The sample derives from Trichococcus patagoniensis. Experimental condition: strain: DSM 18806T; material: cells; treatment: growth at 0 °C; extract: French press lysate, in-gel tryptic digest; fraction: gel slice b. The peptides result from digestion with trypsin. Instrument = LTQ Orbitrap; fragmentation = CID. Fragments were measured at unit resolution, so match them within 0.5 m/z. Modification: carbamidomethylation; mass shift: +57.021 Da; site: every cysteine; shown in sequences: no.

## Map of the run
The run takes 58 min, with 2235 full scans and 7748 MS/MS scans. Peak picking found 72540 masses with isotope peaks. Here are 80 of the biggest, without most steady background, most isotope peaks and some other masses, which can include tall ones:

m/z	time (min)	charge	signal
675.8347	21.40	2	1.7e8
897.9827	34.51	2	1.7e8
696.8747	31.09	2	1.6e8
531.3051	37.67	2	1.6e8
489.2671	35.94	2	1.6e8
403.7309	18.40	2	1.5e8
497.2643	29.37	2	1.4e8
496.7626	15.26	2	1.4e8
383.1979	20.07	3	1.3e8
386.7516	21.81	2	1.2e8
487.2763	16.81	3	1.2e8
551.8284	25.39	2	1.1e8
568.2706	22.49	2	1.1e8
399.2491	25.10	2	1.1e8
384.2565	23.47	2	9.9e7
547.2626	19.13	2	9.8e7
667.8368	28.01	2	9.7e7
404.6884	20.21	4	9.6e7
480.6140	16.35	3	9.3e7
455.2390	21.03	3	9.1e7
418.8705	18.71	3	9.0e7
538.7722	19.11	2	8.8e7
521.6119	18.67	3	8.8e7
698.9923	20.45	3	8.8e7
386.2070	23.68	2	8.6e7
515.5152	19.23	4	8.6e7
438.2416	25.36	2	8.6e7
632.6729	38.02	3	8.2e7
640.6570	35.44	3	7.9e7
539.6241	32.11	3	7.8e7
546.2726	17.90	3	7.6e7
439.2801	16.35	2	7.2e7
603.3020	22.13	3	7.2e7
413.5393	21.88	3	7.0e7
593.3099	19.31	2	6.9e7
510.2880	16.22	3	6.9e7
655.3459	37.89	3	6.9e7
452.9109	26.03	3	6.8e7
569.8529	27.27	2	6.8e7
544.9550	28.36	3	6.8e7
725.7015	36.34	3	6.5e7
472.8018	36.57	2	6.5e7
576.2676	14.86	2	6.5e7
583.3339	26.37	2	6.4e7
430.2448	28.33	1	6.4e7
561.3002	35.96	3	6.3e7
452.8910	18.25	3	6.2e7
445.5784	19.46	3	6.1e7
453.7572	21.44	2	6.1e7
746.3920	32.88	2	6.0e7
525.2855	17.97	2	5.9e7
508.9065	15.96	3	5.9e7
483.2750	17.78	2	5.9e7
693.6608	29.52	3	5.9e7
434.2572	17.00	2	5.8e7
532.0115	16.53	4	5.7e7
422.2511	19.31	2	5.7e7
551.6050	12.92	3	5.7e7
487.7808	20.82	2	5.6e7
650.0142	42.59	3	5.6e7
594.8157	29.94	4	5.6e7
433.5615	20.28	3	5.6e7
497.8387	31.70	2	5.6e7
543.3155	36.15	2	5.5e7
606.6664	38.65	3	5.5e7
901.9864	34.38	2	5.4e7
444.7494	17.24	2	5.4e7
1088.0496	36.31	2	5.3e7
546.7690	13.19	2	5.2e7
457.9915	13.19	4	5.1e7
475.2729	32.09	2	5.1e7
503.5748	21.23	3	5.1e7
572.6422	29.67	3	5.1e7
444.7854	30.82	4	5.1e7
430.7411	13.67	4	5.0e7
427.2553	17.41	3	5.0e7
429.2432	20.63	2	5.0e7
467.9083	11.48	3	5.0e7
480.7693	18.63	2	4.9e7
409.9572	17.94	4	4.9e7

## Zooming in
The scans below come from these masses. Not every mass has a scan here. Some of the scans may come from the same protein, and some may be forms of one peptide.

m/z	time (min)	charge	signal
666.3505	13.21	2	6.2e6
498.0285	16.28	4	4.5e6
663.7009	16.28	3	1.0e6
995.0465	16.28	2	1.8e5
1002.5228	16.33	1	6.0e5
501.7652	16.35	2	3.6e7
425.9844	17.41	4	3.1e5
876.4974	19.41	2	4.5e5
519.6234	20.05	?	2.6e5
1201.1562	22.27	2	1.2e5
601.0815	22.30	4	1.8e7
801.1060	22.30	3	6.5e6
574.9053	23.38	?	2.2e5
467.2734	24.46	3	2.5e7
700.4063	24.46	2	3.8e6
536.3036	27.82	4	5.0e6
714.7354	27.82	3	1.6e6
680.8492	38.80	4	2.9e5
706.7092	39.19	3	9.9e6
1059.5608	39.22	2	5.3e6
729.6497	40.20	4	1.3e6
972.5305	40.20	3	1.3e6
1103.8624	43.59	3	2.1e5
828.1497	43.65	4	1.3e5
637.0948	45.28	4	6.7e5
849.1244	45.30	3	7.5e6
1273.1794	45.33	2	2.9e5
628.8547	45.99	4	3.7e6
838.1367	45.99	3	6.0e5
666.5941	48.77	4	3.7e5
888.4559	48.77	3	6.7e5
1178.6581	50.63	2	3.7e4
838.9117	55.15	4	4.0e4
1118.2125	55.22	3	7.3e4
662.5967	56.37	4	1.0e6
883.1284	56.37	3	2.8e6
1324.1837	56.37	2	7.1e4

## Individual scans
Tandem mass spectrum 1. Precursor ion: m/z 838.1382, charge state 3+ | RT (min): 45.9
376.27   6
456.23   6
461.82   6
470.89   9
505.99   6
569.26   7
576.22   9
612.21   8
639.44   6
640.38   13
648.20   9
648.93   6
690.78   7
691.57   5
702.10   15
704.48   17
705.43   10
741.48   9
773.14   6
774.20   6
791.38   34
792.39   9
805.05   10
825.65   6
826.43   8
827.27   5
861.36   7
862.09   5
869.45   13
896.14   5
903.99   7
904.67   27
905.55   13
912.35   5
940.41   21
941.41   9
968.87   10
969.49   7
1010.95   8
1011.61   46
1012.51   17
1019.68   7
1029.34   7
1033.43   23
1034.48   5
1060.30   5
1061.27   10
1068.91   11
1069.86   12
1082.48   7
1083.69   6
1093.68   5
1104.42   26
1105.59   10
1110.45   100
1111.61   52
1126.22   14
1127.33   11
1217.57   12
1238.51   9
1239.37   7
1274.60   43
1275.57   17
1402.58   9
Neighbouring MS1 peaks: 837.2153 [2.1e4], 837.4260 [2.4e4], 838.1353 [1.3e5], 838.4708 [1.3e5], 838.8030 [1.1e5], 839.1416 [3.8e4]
Candidates, best first:
  RGIELATQAAVKGLAEISQTVNSR (high, 99%)
Peak assignments:
376.27 → y3
456.23 → b4
470.89 → b9^2
569.26 → b5
576.22 → y5
639.44 → b13-H2O^2
640.38 → b6
648.20 → b13^2
702.10 → y13^2
704.48 → y6
741.48 → b7
791.38 → y7
792.39 → y7 iso1
805.05 → b16^2
861.36 → b17^2
869.45 → b8
896.14 → b18-H2O^2
904.67 → y8 or b18^2
940.41 → b9
941.41 → b9 iso1
968.87 → b19^2
1011.61 → b10
1012.51 → b10 iso1
1019.68 → b20^2
1029.34 → y20^2
1033.43 → y9
1034.48 → y9 iso1
1068.91 → b21^2
1104.42 → y10
1105.59 → y10 iso1
1110.45 → b11
1111.61 → b11 iso1
1126.22 → b22^2
1217.57 → y11
1238.51 → b12
1239.37 → b12 iso1
1274.60 → y12
1275.57 → y12 iso1
1402.58 → y13

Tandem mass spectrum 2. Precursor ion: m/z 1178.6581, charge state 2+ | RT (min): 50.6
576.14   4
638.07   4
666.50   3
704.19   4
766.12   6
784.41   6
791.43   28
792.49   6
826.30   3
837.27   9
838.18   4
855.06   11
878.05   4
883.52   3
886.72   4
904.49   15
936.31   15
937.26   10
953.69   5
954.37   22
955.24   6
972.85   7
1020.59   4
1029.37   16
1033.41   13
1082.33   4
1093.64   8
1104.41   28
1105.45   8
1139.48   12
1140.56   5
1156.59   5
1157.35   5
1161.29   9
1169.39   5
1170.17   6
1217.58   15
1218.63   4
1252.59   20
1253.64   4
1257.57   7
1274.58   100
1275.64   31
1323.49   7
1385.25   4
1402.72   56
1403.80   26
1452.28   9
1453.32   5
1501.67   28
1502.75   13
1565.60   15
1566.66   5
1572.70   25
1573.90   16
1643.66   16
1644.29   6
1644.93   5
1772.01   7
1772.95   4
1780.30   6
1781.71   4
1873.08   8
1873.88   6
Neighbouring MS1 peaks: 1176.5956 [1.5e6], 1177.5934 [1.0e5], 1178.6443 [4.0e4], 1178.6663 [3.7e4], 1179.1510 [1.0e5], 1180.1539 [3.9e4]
Compared with scan 1, this peptide measures about 156.09 Da lighter. The peaks in common include scan 1's y6, y7, y9, y10, y11, y12, y13 and y20^2. Moved by the same mass: that scan's b9 to 784.41 (b8 here), b10 to 855.06 (b9 here), b11 to 954.37 (b10 here), b12 to 1082.33 (b11 here).
Candidates, best first:
  GIELATQAAVKGLAEISQTVNSR (high, 99%)
Peak assignments:
576.14 → y5
704.19 → y6
766.12 → b8-H2O
784.41 → b8
791.43 → y7
792.49 → y7 iso1
837.27 → b9-H2O
855.06 → b9
904.49 → y8
936.31 → b10-H2O
954.37 → b10
955.24 → b10 iso1
1029.37 → y20^2
1033.41 → y9
1082.33 → b11
1093.64 → y21^2
1104.41 → y10
1105.45 → y10 iso1
1139.48 → b12
1140.56 → b12 iso1
1217.58 → y11
1218.63 → y11 iso1
1252.59 → b13
1253.64 → b13 iso1
1257.57 → y12-NH3
1274.58 → y12
1275.64 → y12 iso1
1323.49 → b14
1402.72 → y13
1403.80 → y13 iso1
1501.67 → y14
1502.75 → y14 iso1
1565.60 → b16
1566.66 → b16 iso1
1572.70 → y15
1573.90 → y15 iso1
1643.66 → y16
1772.01 → y17
1772.95 → y17 iso1
1873.08 → y18

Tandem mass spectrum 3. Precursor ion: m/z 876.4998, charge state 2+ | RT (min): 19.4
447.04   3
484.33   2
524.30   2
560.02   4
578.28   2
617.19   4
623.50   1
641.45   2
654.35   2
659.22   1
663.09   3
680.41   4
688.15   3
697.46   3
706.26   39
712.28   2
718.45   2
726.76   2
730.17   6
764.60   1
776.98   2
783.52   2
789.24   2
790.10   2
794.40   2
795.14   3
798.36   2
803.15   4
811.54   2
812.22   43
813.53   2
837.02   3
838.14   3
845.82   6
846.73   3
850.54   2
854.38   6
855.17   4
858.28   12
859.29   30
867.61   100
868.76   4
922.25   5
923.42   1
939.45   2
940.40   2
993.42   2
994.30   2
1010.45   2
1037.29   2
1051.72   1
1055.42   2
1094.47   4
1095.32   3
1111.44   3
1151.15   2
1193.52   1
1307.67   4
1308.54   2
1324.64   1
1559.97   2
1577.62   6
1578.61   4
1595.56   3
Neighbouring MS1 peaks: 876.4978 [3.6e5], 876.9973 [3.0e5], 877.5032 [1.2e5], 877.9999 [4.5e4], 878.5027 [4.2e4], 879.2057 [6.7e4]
Candidates, best first:
  EGLKNVTAGANPVGIRR (high, 99%)
Peak assignments:
524.30 → b5-H2O
641.45 → b6
663.09 → y13^2
680.41 → y6-NH3
697.46 → y6
794.40 → y7-NH3
811.54 → y7
812.22 → y16^2
813.53 → b8
867.61 → p-H2O^2
939.45 → y9
940.40 → y9 iso1
1010.45 → y10
1055.42 → b11
1094.47 → y11-NH3
1095.32 → y11-NH3 iso1
1307.67 → y13-NH3
1308.54 → y13-NH3 iso1
1559.97 → b16-H2O

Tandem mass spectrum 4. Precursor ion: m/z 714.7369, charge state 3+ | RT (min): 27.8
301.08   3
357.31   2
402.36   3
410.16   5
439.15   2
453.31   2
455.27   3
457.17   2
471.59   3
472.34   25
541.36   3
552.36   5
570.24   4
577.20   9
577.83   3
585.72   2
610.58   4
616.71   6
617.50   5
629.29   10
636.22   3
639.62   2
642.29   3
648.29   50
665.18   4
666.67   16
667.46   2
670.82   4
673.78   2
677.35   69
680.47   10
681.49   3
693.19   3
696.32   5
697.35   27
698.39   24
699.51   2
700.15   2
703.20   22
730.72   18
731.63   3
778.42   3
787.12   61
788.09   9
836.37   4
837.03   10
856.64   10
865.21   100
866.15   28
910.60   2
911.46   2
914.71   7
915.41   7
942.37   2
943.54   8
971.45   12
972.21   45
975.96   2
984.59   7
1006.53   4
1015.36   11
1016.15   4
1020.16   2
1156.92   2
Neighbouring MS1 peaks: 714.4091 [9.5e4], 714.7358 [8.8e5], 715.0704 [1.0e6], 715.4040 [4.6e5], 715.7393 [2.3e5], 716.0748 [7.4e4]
Candidates, best first:
  LSGGVGVIKVGAATETELRER (high, 99%)
Peak assignments:
453.31 → b6-H2O
570.24 → b7
577.20 → y16^3
629.29 → y18^3
648.29 → y19^3
666.67 → y12^2
677.35 → y20^3
730.72 → y13^2
787.12 → y14^2
836.37 → y15^2
865.21 → y16^2
910.60 → b10
915.41 → y7-NH3
971.45 → y19^2
984.59 → b20^2
1015.36 → y20^2

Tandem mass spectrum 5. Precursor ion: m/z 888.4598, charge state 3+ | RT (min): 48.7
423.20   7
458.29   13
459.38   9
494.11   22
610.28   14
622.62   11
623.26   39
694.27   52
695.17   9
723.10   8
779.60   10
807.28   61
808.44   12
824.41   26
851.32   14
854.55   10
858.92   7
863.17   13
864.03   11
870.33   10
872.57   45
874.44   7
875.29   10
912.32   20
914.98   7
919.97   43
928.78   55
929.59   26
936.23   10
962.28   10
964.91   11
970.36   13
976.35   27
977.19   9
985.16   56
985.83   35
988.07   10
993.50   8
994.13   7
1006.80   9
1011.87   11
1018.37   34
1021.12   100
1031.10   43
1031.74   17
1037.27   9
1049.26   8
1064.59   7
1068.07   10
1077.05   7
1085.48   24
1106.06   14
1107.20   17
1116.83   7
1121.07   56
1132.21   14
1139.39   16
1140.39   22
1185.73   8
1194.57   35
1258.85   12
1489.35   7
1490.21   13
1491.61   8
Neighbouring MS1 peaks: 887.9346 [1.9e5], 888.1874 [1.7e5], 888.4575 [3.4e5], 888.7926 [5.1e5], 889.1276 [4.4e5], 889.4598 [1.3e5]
Candidates, best first:
  ESIAQVAAVSSGSKEIGELIAEAM(ox)EK (high, 99%)
Peak assignments:
423.20 → y3
494.11 → y4
610.28 → b6-H2O or y11^2
623.26 → y5
694.27 → y6
695.17 → y6 iso1
723.10 → b15^2
779.60 → b16^2
807.28 → y7
808.44 → y7 iso1
851.32 → b9-H2O
854.55 → y16^2
872.57 → b18^2
919.97 → b19-H2O^2
928.78 → b19^2
985.16 → b20^2
1018.37 → y20^2
1021.12 → b21^2
1049.26 → y9
1068.07 → y21^2
1085.48 → b22^2
1121.07 → b23^2
1132.21 → y22^2
1185.73 → b24-H2O^2
1194.57 → b24^2

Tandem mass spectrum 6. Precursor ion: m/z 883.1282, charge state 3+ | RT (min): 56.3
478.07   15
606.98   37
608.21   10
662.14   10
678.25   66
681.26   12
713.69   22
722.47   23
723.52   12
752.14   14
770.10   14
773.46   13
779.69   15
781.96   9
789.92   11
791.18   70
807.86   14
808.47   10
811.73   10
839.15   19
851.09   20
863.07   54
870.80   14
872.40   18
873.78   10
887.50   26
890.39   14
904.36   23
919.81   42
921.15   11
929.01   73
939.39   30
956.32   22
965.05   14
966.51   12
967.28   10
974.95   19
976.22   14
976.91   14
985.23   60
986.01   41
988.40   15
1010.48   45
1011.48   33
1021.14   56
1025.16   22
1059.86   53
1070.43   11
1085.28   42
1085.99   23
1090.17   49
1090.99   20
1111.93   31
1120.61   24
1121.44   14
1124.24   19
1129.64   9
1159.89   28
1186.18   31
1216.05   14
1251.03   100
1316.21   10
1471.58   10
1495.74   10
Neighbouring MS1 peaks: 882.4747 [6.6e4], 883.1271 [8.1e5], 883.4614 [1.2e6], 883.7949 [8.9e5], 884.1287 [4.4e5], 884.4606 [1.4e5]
Against scan 5, the neutral mass is about 15.99 Da lighter. The peaks in common include scan 5's b16^2, b18^2, b19^2, b20^2, b21^2 and b22^2. Shifted by that mass, divided by the ion's charge: scan 5's y4 to 478.07, y5 to 606.98, y6 to 678.25, y7 to 791.18, y20^2 to 1010.48.
Candidates, best first:
  ESIAQVAAVSSGSKEIGELIAEAMEK (high, 99%)
Peak assignments:
478.07 → y4
606.98 → y5
678.25 → y6
681.26 → b7-H2O
713.69 → b15-H2O^2
752.14 → b8-H2O
770.10 → b8
779.69 → b16^2
791.18 → y7
807.86 → b17^2
872.40 → b18^2
904.36 → y8
919.81 → b19-H2O^2
929.01 → b19^2
939.39 → y18^2 or b10-NH3
956.32 → b10
974.95 → y19^2
985.23 → b20^2
1010.48 → y20^2
1021.14 → b21^2
1059.86 → y21^2
1085.28 → b22^2
1090.17 → y10
1090.99 → y10 iso1
1111.93 → b23-H2O^2
1124.24 → y22^2
1159.89 → y23^2
1216.05 → y24^2
1251.03 → b25^2

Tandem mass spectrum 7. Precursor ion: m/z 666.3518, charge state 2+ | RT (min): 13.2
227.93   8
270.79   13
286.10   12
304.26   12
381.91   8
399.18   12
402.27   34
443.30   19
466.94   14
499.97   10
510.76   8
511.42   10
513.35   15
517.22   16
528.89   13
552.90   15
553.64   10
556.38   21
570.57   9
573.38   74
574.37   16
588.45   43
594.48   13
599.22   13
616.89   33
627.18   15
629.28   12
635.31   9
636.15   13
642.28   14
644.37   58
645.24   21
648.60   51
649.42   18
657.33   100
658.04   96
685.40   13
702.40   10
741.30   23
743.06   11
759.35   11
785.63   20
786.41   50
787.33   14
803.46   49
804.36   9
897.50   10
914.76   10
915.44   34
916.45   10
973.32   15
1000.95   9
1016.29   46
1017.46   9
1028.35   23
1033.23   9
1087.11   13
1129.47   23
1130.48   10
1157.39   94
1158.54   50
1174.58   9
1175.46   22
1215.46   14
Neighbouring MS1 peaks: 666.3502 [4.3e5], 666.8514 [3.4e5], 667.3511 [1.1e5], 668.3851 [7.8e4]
Candidates, best first:
  VGAATETELRER (high, 99%)
Peak assignments:
227.93 → b3
286.10 → y2-H2O
304.26 → y2
402.27 → y6^2
517.22 → y8^2
552.90 → y9^2
573.38 → y4
574.37 → y4 iso1
588.45 → y10^2
616.89 → y11^2
657.33 → p-H2O^2
658.04 → p-NH3^2
702.40 → y5
741.30 → b8-H2O
759.35 → b8
803.46 → y6
804.36 → y6 iso1
1028.35 → b10
1033.23 → y8
1157.39 → b11
1158.54 → b11 iso1
1175.46 → y10
1215.46 → y11-NH3

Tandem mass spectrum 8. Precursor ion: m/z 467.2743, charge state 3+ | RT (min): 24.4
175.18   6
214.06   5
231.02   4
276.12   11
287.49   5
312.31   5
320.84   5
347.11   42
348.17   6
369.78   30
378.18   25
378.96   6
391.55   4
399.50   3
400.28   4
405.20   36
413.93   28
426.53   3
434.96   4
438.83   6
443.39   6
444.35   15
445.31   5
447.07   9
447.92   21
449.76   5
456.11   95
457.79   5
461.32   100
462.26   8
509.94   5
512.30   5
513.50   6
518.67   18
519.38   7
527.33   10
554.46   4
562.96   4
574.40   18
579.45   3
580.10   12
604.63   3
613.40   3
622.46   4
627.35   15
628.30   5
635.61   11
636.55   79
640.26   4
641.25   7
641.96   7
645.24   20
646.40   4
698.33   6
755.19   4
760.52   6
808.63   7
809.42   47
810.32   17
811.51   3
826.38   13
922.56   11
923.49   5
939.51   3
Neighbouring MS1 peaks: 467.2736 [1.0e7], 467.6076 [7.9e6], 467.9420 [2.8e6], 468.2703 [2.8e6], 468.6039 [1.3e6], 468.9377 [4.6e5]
Candidates, best first:
  KLRIEDALNATR (high, 99%)
Peak assignments:
175.18 → y1
214.06 → a2
276.12 → y2
347.11 → y3
378.18 → b6^2
405.20 → b7-H2O^2 or b7-NH3^2
413.93 → b7^2
518.67 → b9-H2O^2 or b9-NH3^2
527.33 → b9^2
562.96 → b10^2
574.40 → y5
580.10 → y10^2
613.40 → b11^2
627.35 → y11-H2O^2 or y6-H2O
636.55 → y11^2
640.26 → b5
645.24 → y6
646.40 → y6 iso1
826.38 → b7
939.51 → b8

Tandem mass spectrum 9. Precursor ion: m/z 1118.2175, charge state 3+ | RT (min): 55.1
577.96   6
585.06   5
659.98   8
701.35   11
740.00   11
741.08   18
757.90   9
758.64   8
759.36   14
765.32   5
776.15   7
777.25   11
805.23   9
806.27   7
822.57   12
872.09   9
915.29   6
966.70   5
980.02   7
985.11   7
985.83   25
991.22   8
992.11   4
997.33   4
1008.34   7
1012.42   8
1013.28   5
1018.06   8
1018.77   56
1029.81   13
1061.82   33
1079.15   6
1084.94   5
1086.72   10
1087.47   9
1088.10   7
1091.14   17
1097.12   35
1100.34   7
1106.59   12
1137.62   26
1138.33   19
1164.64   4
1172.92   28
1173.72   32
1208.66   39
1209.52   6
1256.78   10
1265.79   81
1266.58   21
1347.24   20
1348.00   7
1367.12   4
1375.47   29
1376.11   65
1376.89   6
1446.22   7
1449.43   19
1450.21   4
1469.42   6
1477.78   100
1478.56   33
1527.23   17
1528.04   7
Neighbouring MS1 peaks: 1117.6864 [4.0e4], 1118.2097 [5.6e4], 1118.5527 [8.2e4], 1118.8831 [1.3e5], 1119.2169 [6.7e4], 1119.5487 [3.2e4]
Candidates, best first:
  GLEVGM(ox)GYNAATDEWVNMIEAGIVDPTKVTR (high, 99%)
Peak assignments:
701.35 → y6
822.57 → y15^2
872.09 → y16^2
985.83 → y27^3
1008.34 → b10
1018.77 → y28^3
1029.81 → y18^2
1061.82 → y29^3
1137.62 → y20^2
1172.92 → y21^2
1208.66 → y22^2
1256.78 → y23-H2O^2
1265.79 → y23^2
1347.24 → y24^2
1376.11 → y25^2
1449.43 → y26^2
1477.78 → y27^2
1527.23 → y28^2

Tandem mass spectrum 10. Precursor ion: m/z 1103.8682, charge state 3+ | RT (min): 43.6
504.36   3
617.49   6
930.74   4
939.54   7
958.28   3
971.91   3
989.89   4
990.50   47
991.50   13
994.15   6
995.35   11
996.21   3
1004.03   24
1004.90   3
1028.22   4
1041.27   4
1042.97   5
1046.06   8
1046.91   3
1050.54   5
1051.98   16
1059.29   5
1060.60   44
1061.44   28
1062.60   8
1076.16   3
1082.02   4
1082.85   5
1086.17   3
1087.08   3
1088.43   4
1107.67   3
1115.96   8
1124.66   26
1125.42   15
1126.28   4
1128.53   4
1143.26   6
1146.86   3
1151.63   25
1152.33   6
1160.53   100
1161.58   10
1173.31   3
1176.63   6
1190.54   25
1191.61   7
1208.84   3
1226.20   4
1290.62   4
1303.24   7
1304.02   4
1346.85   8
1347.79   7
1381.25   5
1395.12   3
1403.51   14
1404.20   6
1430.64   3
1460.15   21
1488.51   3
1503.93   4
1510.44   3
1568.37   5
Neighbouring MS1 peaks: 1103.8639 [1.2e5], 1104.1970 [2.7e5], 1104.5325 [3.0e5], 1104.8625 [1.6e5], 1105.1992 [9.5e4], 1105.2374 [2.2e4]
Candidates, best first:
  GYLSQYM(ox)VTNNDKM(ox)EAELEAPYILITDR (high, 99%)
Peak assignments:
504.36 → y4
939.54 → b16^2
958.28 → b8
990.50 → y8
991.50 → y8 iso1
995.35 → b17-NH3^2 or b17-H2O^2
1004.03 → b17^2
1059.29 → b9
1060.60 → b18^2
1115.96 → b19-H2O^2
1124.66 → b19^2
1151.63 → b20-H2O^2
1160.53 → b20^2
1173.31 → b10
1176.63 → y20^2
1190.54 → y10
1191.61 → y10 iso1
1208.84 → b21^2
1226.20 → y21^2
1346.85 → b23^2
1381.25 → y23^2
1403.51 → b24^2
1460.15 → b25^2
1488.51 → y25^2
1568.37 → b27^2

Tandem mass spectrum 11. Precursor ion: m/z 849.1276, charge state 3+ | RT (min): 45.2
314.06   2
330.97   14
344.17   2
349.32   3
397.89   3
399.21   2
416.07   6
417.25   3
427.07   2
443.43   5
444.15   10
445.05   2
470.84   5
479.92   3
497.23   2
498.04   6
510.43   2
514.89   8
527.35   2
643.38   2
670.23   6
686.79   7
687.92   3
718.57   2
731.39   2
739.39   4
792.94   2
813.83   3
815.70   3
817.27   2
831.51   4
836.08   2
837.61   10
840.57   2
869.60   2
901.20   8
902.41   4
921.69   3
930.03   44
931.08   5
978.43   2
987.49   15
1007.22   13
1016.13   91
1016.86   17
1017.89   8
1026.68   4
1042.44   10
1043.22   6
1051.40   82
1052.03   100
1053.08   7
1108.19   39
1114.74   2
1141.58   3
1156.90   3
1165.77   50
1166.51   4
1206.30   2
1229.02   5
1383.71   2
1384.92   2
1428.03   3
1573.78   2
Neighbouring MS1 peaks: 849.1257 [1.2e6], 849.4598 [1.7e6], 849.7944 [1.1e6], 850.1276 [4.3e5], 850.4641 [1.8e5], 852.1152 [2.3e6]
Candidates, best first:
  TNDIAGDGTTTATVLTQAIVREGLK (fairly high, 90%)
Peak assignments:
330.97 → b3
416.07 → a4
427.07 → b4-NH3
444.15 → b4
445.05 → b4 iso1
498.04 → b5-NH3
514.89 → b5
670.23 → b7-NH3
901.20 → y17^2
930.03 → y18^2
978.43 → y19-H2O^2
987.49 → y19^2
1007.22 → y20-H2O^2
1016.13 → y20^2
1042.44 → y21-H2O^2 or b21-NH3^2
1052.03 → y21^2
1108.19 → y22^2
1165.77 → y23^2

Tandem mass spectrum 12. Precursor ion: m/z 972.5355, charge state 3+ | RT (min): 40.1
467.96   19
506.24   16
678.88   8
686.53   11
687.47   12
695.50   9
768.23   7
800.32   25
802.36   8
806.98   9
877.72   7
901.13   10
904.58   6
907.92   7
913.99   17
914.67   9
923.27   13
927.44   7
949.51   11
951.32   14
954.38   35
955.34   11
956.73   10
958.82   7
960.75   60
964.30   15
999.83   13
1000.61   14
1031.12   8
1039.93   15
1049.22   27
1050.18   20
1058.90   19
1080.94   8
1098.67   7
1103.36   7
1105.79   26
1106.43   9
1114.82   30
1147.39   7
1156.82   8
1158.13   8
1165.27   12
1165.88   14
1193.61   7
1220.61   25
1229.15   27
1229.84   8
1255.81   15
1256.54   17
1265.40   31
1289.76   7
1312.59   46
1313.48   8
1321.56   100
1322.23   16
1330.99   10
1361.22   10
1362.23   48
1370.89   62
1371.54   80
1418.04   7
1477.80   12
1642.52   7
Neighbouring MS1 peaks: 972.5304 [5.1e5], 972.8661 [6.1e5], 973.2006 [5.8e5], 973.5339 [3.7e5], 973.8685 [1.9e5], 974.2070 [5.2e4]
Candidates, best first:
  LVAEVASKTNDIAGDGTTTATVLTQAIVR (fairly high, 90%)
Peak assignments:
687.47 → y6
800.32 → y7
913.99 → b19-H2O^2
923.27 → b19^2
949.51 → b20-H2O^2
958.82 → b20^2
1000.61 → y9
1058.90 → b22^2
1114.82 → y22-H2O^2 or b23^2
1156.82 → b24-H2O^2
1158.13 → y23-H2O^2
1165.88 → b24^2
1193.61 → y24-H2O^2
1220.61 → b25-H2O^2
1229.84 → b25^2
1255.81 → y12-H2O
1265.40 → b26^2
1312.59 → b13
1313.48 → b13 iso1
1321.56 → b27^2
1362.23 → b28-H2O^2
1371.54 → b28^2

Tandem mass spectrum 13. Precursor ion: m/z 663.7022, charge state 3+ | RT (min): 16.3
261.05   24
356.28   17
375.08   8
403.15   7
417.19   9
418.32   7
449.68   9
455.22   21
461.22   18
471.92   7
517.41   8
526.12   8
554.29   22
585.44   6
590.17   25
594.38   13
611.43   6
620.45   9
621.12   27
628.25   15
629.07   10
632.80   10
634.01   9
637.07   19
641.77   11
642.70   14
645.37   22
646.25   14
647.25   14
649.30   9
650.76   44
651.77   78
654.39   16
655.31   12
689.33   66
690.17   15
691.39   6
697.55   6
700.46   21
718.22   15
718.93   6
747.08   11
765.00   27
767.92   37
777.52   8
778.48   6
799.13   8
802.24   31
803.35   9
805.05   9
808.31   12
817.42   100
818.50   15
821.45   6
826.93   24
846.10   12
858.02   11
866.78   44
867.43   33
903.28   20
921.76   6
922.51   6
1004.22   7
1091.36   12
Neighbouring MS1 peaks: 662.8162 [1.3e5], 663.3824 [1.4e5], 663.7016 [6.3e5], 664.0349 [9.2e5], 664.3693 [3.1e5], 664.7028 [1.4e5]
Candidates, best first:
  AGKVVVTKDSTTIVEGAGEK (high, 99%)
Peak assignments:
356.28 → b4
449.68 → b9^2
455.22 → b5
461.22 → y5
554.29 → b6
585.44 → b12-H2O^2
590.17 → y6
594.38 → b12^2
621.12 → y18^3
641.77 → b13-H2O^2
650.76 → b13^2
689.33 → y7
690.17 → y7 iso1
700.46 → b14^2
718.22 → y14^2
765.00 → b15^2
767.92 → y15^2
802.24 → y8
803.35 → y8 iso1
817.42 → y16^2
866.78 → y17^2
903.28 → y9
1091.36 → y11

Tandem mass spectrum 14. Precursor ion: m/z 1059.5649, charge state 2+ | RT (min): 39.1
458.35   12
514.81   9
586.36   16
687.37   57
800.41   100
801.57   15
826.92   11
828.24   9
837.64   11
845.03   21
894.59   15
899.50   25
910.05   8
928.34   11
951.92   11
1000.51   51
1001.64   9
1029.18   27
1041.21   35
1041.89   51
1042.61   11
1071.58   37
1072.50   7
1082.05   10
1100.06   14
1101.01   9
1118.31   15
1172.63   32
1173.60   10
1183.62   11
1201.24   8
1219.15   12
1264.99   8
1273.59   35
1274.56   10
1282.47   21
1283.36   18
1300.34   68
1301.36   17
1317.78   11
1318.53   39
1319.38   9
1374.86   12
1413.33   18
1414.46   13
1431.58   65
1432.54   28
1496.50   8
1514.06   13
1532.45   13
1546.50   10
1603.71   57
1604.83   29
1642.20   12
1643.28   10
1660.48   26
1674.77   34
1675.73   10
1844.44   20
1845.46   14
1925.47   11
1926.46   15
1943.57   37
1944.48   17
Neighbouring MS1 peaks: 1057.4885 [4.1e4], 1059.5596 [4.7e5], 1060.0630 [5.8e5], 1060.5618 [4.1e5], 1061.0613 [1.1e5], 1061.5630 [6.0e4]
Relative to scan 12, this peptide measures about 797.47 Da lighter. The peaks in common include scan 12's y6, y7 and y9.
Candidates, best first:
  TNDIAGDGTTTATVLTQAIVR (high, 99%)
Peak assignments:
458.35 → y4
586.36 → y5
687.37 → y6
800.41 → y7
801.57 → y7 iso1
828.24 → b9-NH3
845.03 → b9
894.59 → y18^2
899.50 → y8
928.34 → b10-H2O
951.92 → y19^2
1000.51 → y9
1001.64 → y9 iso1
1071.58 → y10
1072.50 → y10 iso1
1118.31 → b12
1172.63 → y11
1173.60 → y11 iso1
1273.59 → y12
1274.56 → y12 iso1
1318.53 → b14
1319.38 → b14 iso1
1374.86 → y13
1431.58 → y14 or b15
1532.45 → b16
1546.50 → y15
1603.71 → y16
1604.83 → y16 iso1
1660.48 → b17
1674.77 → y17
1675.73 → y17 iso1

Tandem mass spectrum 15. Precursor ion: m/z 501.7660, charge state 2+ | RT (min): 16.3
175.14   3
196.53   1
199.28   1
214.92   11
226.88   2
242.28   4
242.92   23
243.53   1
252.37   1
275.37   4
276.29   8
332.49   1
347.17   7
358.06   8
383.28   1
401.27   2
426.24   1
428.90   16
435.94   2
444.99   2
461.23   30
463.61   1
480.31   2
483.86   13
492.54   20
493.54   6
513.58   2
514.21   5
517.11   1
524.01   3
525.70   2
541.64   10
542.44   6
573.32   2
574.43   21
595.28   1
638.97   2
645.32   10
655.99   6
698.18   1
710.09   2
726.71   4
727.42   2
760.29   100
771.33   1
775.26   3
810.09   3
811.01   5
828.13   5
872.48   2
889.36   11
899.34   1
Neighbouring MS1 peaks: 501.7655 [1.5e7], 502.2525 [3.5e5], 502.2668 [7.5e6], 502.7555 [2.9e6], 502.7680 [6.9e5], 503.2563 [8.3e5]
Relative to scan 8, this peptide measures about 397.28 Da lighter. Shared peaks include scan 8's y1, y2, y3, y5 and y6. Moved by the same mass: that scan's b5 to 242.92 (b2 here), b7 to 428.90 (b4 here).
Candidates, best first:
  IEDALNATR (high, 99%)
Peak assignments:
175.14 → y1
214.92 → a2
242.92 → b2
276.29 → y2
347.17 → y3
358.06 → b3
428.90 → b4
461.23 → y4
492.54 → p-H2O^2
514.21 → a5
574.43 → y5
645.32 → y6
727.42 → b7
760.29 → y7
872.48 → y8-NH3
889.36 → y8

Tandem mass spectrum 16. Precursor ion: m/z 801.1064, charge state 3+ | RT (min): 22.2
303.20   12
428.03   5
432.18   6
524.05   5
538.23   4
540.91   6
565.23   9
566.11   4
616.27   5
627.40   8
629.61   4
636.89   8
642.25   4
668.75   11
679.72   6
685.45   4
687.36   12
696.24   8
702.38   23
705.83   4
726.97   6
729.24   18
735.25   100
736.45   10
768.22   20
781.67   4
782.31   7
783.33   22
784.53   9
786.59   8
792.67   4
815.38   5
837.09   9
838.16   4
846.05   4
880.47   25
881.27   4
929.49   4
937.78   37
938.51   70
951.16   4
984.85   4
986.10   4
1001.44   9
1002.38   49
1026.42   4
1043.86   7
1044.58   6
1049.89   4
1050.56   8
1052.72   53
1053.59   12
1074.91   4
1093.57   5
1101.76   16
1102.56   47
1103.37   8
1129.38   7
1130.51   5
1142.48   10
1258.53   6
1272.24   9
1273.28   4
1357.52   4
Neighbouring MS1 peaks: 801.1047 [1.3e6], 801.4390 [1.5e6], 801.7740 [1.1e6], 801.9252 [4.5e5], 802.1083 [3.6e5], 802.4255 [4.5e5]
Candidates, best first:
  VVVTKDSTTIVEGAGEKAAIEQR (high, 99%)
Peak assignments:
303.20 → y2
432.18 → y3
565.23 → y11^2
616.27 → y5
636.89 → b12^2
642.25 → b6
687.36 → y6
702.38 → y20^3
729.24 → b7 or b15^2
735.25 → y21^3
768.22 → y22^3
786.59 → y15^2
815.38 → y7
837.09 → y16^2
880.47 → y17^2
937.78 → y18^2
1001.44 → y9
1002.38 → y19^2
1026.42 → b10-H2O
1044.58 → b10
1050.56 → b21^2
1052.72 → y20^2
1102.56 → y21^2
1129.38 → y11
1130.51 → y11 iso1
1142.48 → y22-H2O^2
1258.53 → y12
1357.52 → y13

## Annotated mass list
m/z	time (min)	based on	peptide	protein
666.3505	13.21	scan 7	VGAATETELRER	groEL
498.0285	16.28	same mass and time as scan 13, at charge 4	AGKVVVTKDSTTIVEGAGEK	groEL
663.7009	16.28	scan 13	AGKVVVTKDSTTIVEGAGEK	groEL
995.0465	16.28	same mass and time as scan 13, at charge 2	AGKVVVTKDSTTIVEGAGEK	groEL
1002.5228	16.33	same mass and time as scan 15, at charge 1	IEDALNATR	groEL
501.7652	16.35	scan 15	IEDALNATR	groEL
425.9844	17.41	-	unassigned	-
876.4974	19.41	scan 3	EGLKNVTAGANPVGIRR	groEL
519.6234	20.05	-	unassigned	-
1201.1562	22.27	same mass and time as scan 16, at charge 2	VVVTKDSTTIVEGAGEKAAIEQR	groEL
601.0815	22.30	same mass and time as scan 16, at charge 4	VVVTKDSTTIVEGAGEKAAIEQR	groEL
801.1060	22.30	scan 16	VVVTKDSTTIVEGAGEKAAIEQR	groEL
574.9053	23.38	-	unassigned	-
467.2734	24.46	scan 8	KLRIEDALNATR	groEL
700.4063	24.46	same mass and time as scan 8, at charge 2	KLRIEDALNATR	groEL
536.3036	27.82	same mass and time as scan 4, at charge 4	LSGGVGVIKVGAATETELRER	groEL
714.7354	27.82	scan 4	LSGGVGVIKVGAATETELRER	groEL
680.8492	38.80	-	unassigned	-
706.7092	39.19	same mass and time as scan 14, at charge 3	TNDIAGDGTTTATVLTQAIVR	groEL
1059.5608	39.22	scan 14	TNDIAGDGTTTATVLTQAIVR	groEL
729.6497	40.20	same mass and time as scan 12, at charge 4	LVAEVASKTNDIAGDGTTTATVLTQAIVR	groEL
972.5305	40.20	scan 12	LVAEVASKTNDIAGDGTTTATVLTQAIVR	groEL
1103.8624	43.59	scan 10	GYLSQYM(ox)VTNNDKM(ox)EAELEAPYILITDR	groEL
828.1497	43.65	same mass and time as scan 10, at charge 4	GYLSQYM(ox)VTNNDKM(ox)EAELEAPYILITDR	groEL
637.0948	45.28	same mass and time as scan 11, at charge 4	TNDIAGDGTTTATVLTQAIVREGLK	groEL
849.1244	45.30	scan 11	TNDIAGDGTTTATVLTQAIVREGLK	groEL
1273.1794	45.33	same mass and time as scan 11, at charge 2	TNDIAGDGTTTATVLTQAIVREGLK	groEL
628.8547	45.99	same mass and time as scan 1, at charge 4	RGIELATQAAVKGLAEISQTVNSR	groEL
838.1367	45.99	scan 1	RGIELATQAAVKGLAEISQTVNSR	groEL
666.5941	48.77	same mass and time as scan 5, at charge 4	ESIAQVAAVSSGSKEIGELIAEAM(ox)EK	groEL
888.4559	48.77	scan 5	ESIAQVAAVSSGSKEIGELIAEAM(ox)EK	groEL
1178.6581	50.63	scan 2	GIELATQAAVKGLAEISQTVNSR	groEL
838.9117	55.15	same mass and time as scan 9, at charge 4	GLEVGM(ox)GYNAATDEWVNMIEAGIVDPTKVTR	groEL
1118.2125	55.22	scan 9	GLEVGM(ox)GYNAATDEWVNMIEAGIVDPTKVTR	groEL
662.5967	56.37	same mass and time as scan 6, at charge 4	ESIAQVAAVSSGSKEIGELIAEAMEK	groEL
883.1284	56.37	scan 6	ESIAQVAAVSSGSKEIGELIAEAMEK	groEL
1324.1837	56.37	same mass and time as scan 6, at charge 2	ESIAQVAAVSSGSKEIGELIAEAMEK	groEL

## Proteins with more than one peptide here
- Scans 1, 2, 3, 4, 5, 6, 7, 8, 9, 10, 11, 12, 13, 14, 15 and 16: 15 peptides of Chaperonin GroEL (groEL, A0A2T5I8C0). These scans cover residues 72-166, 196-223, 318-343, 370-402 and 468-498 of its 537 residues.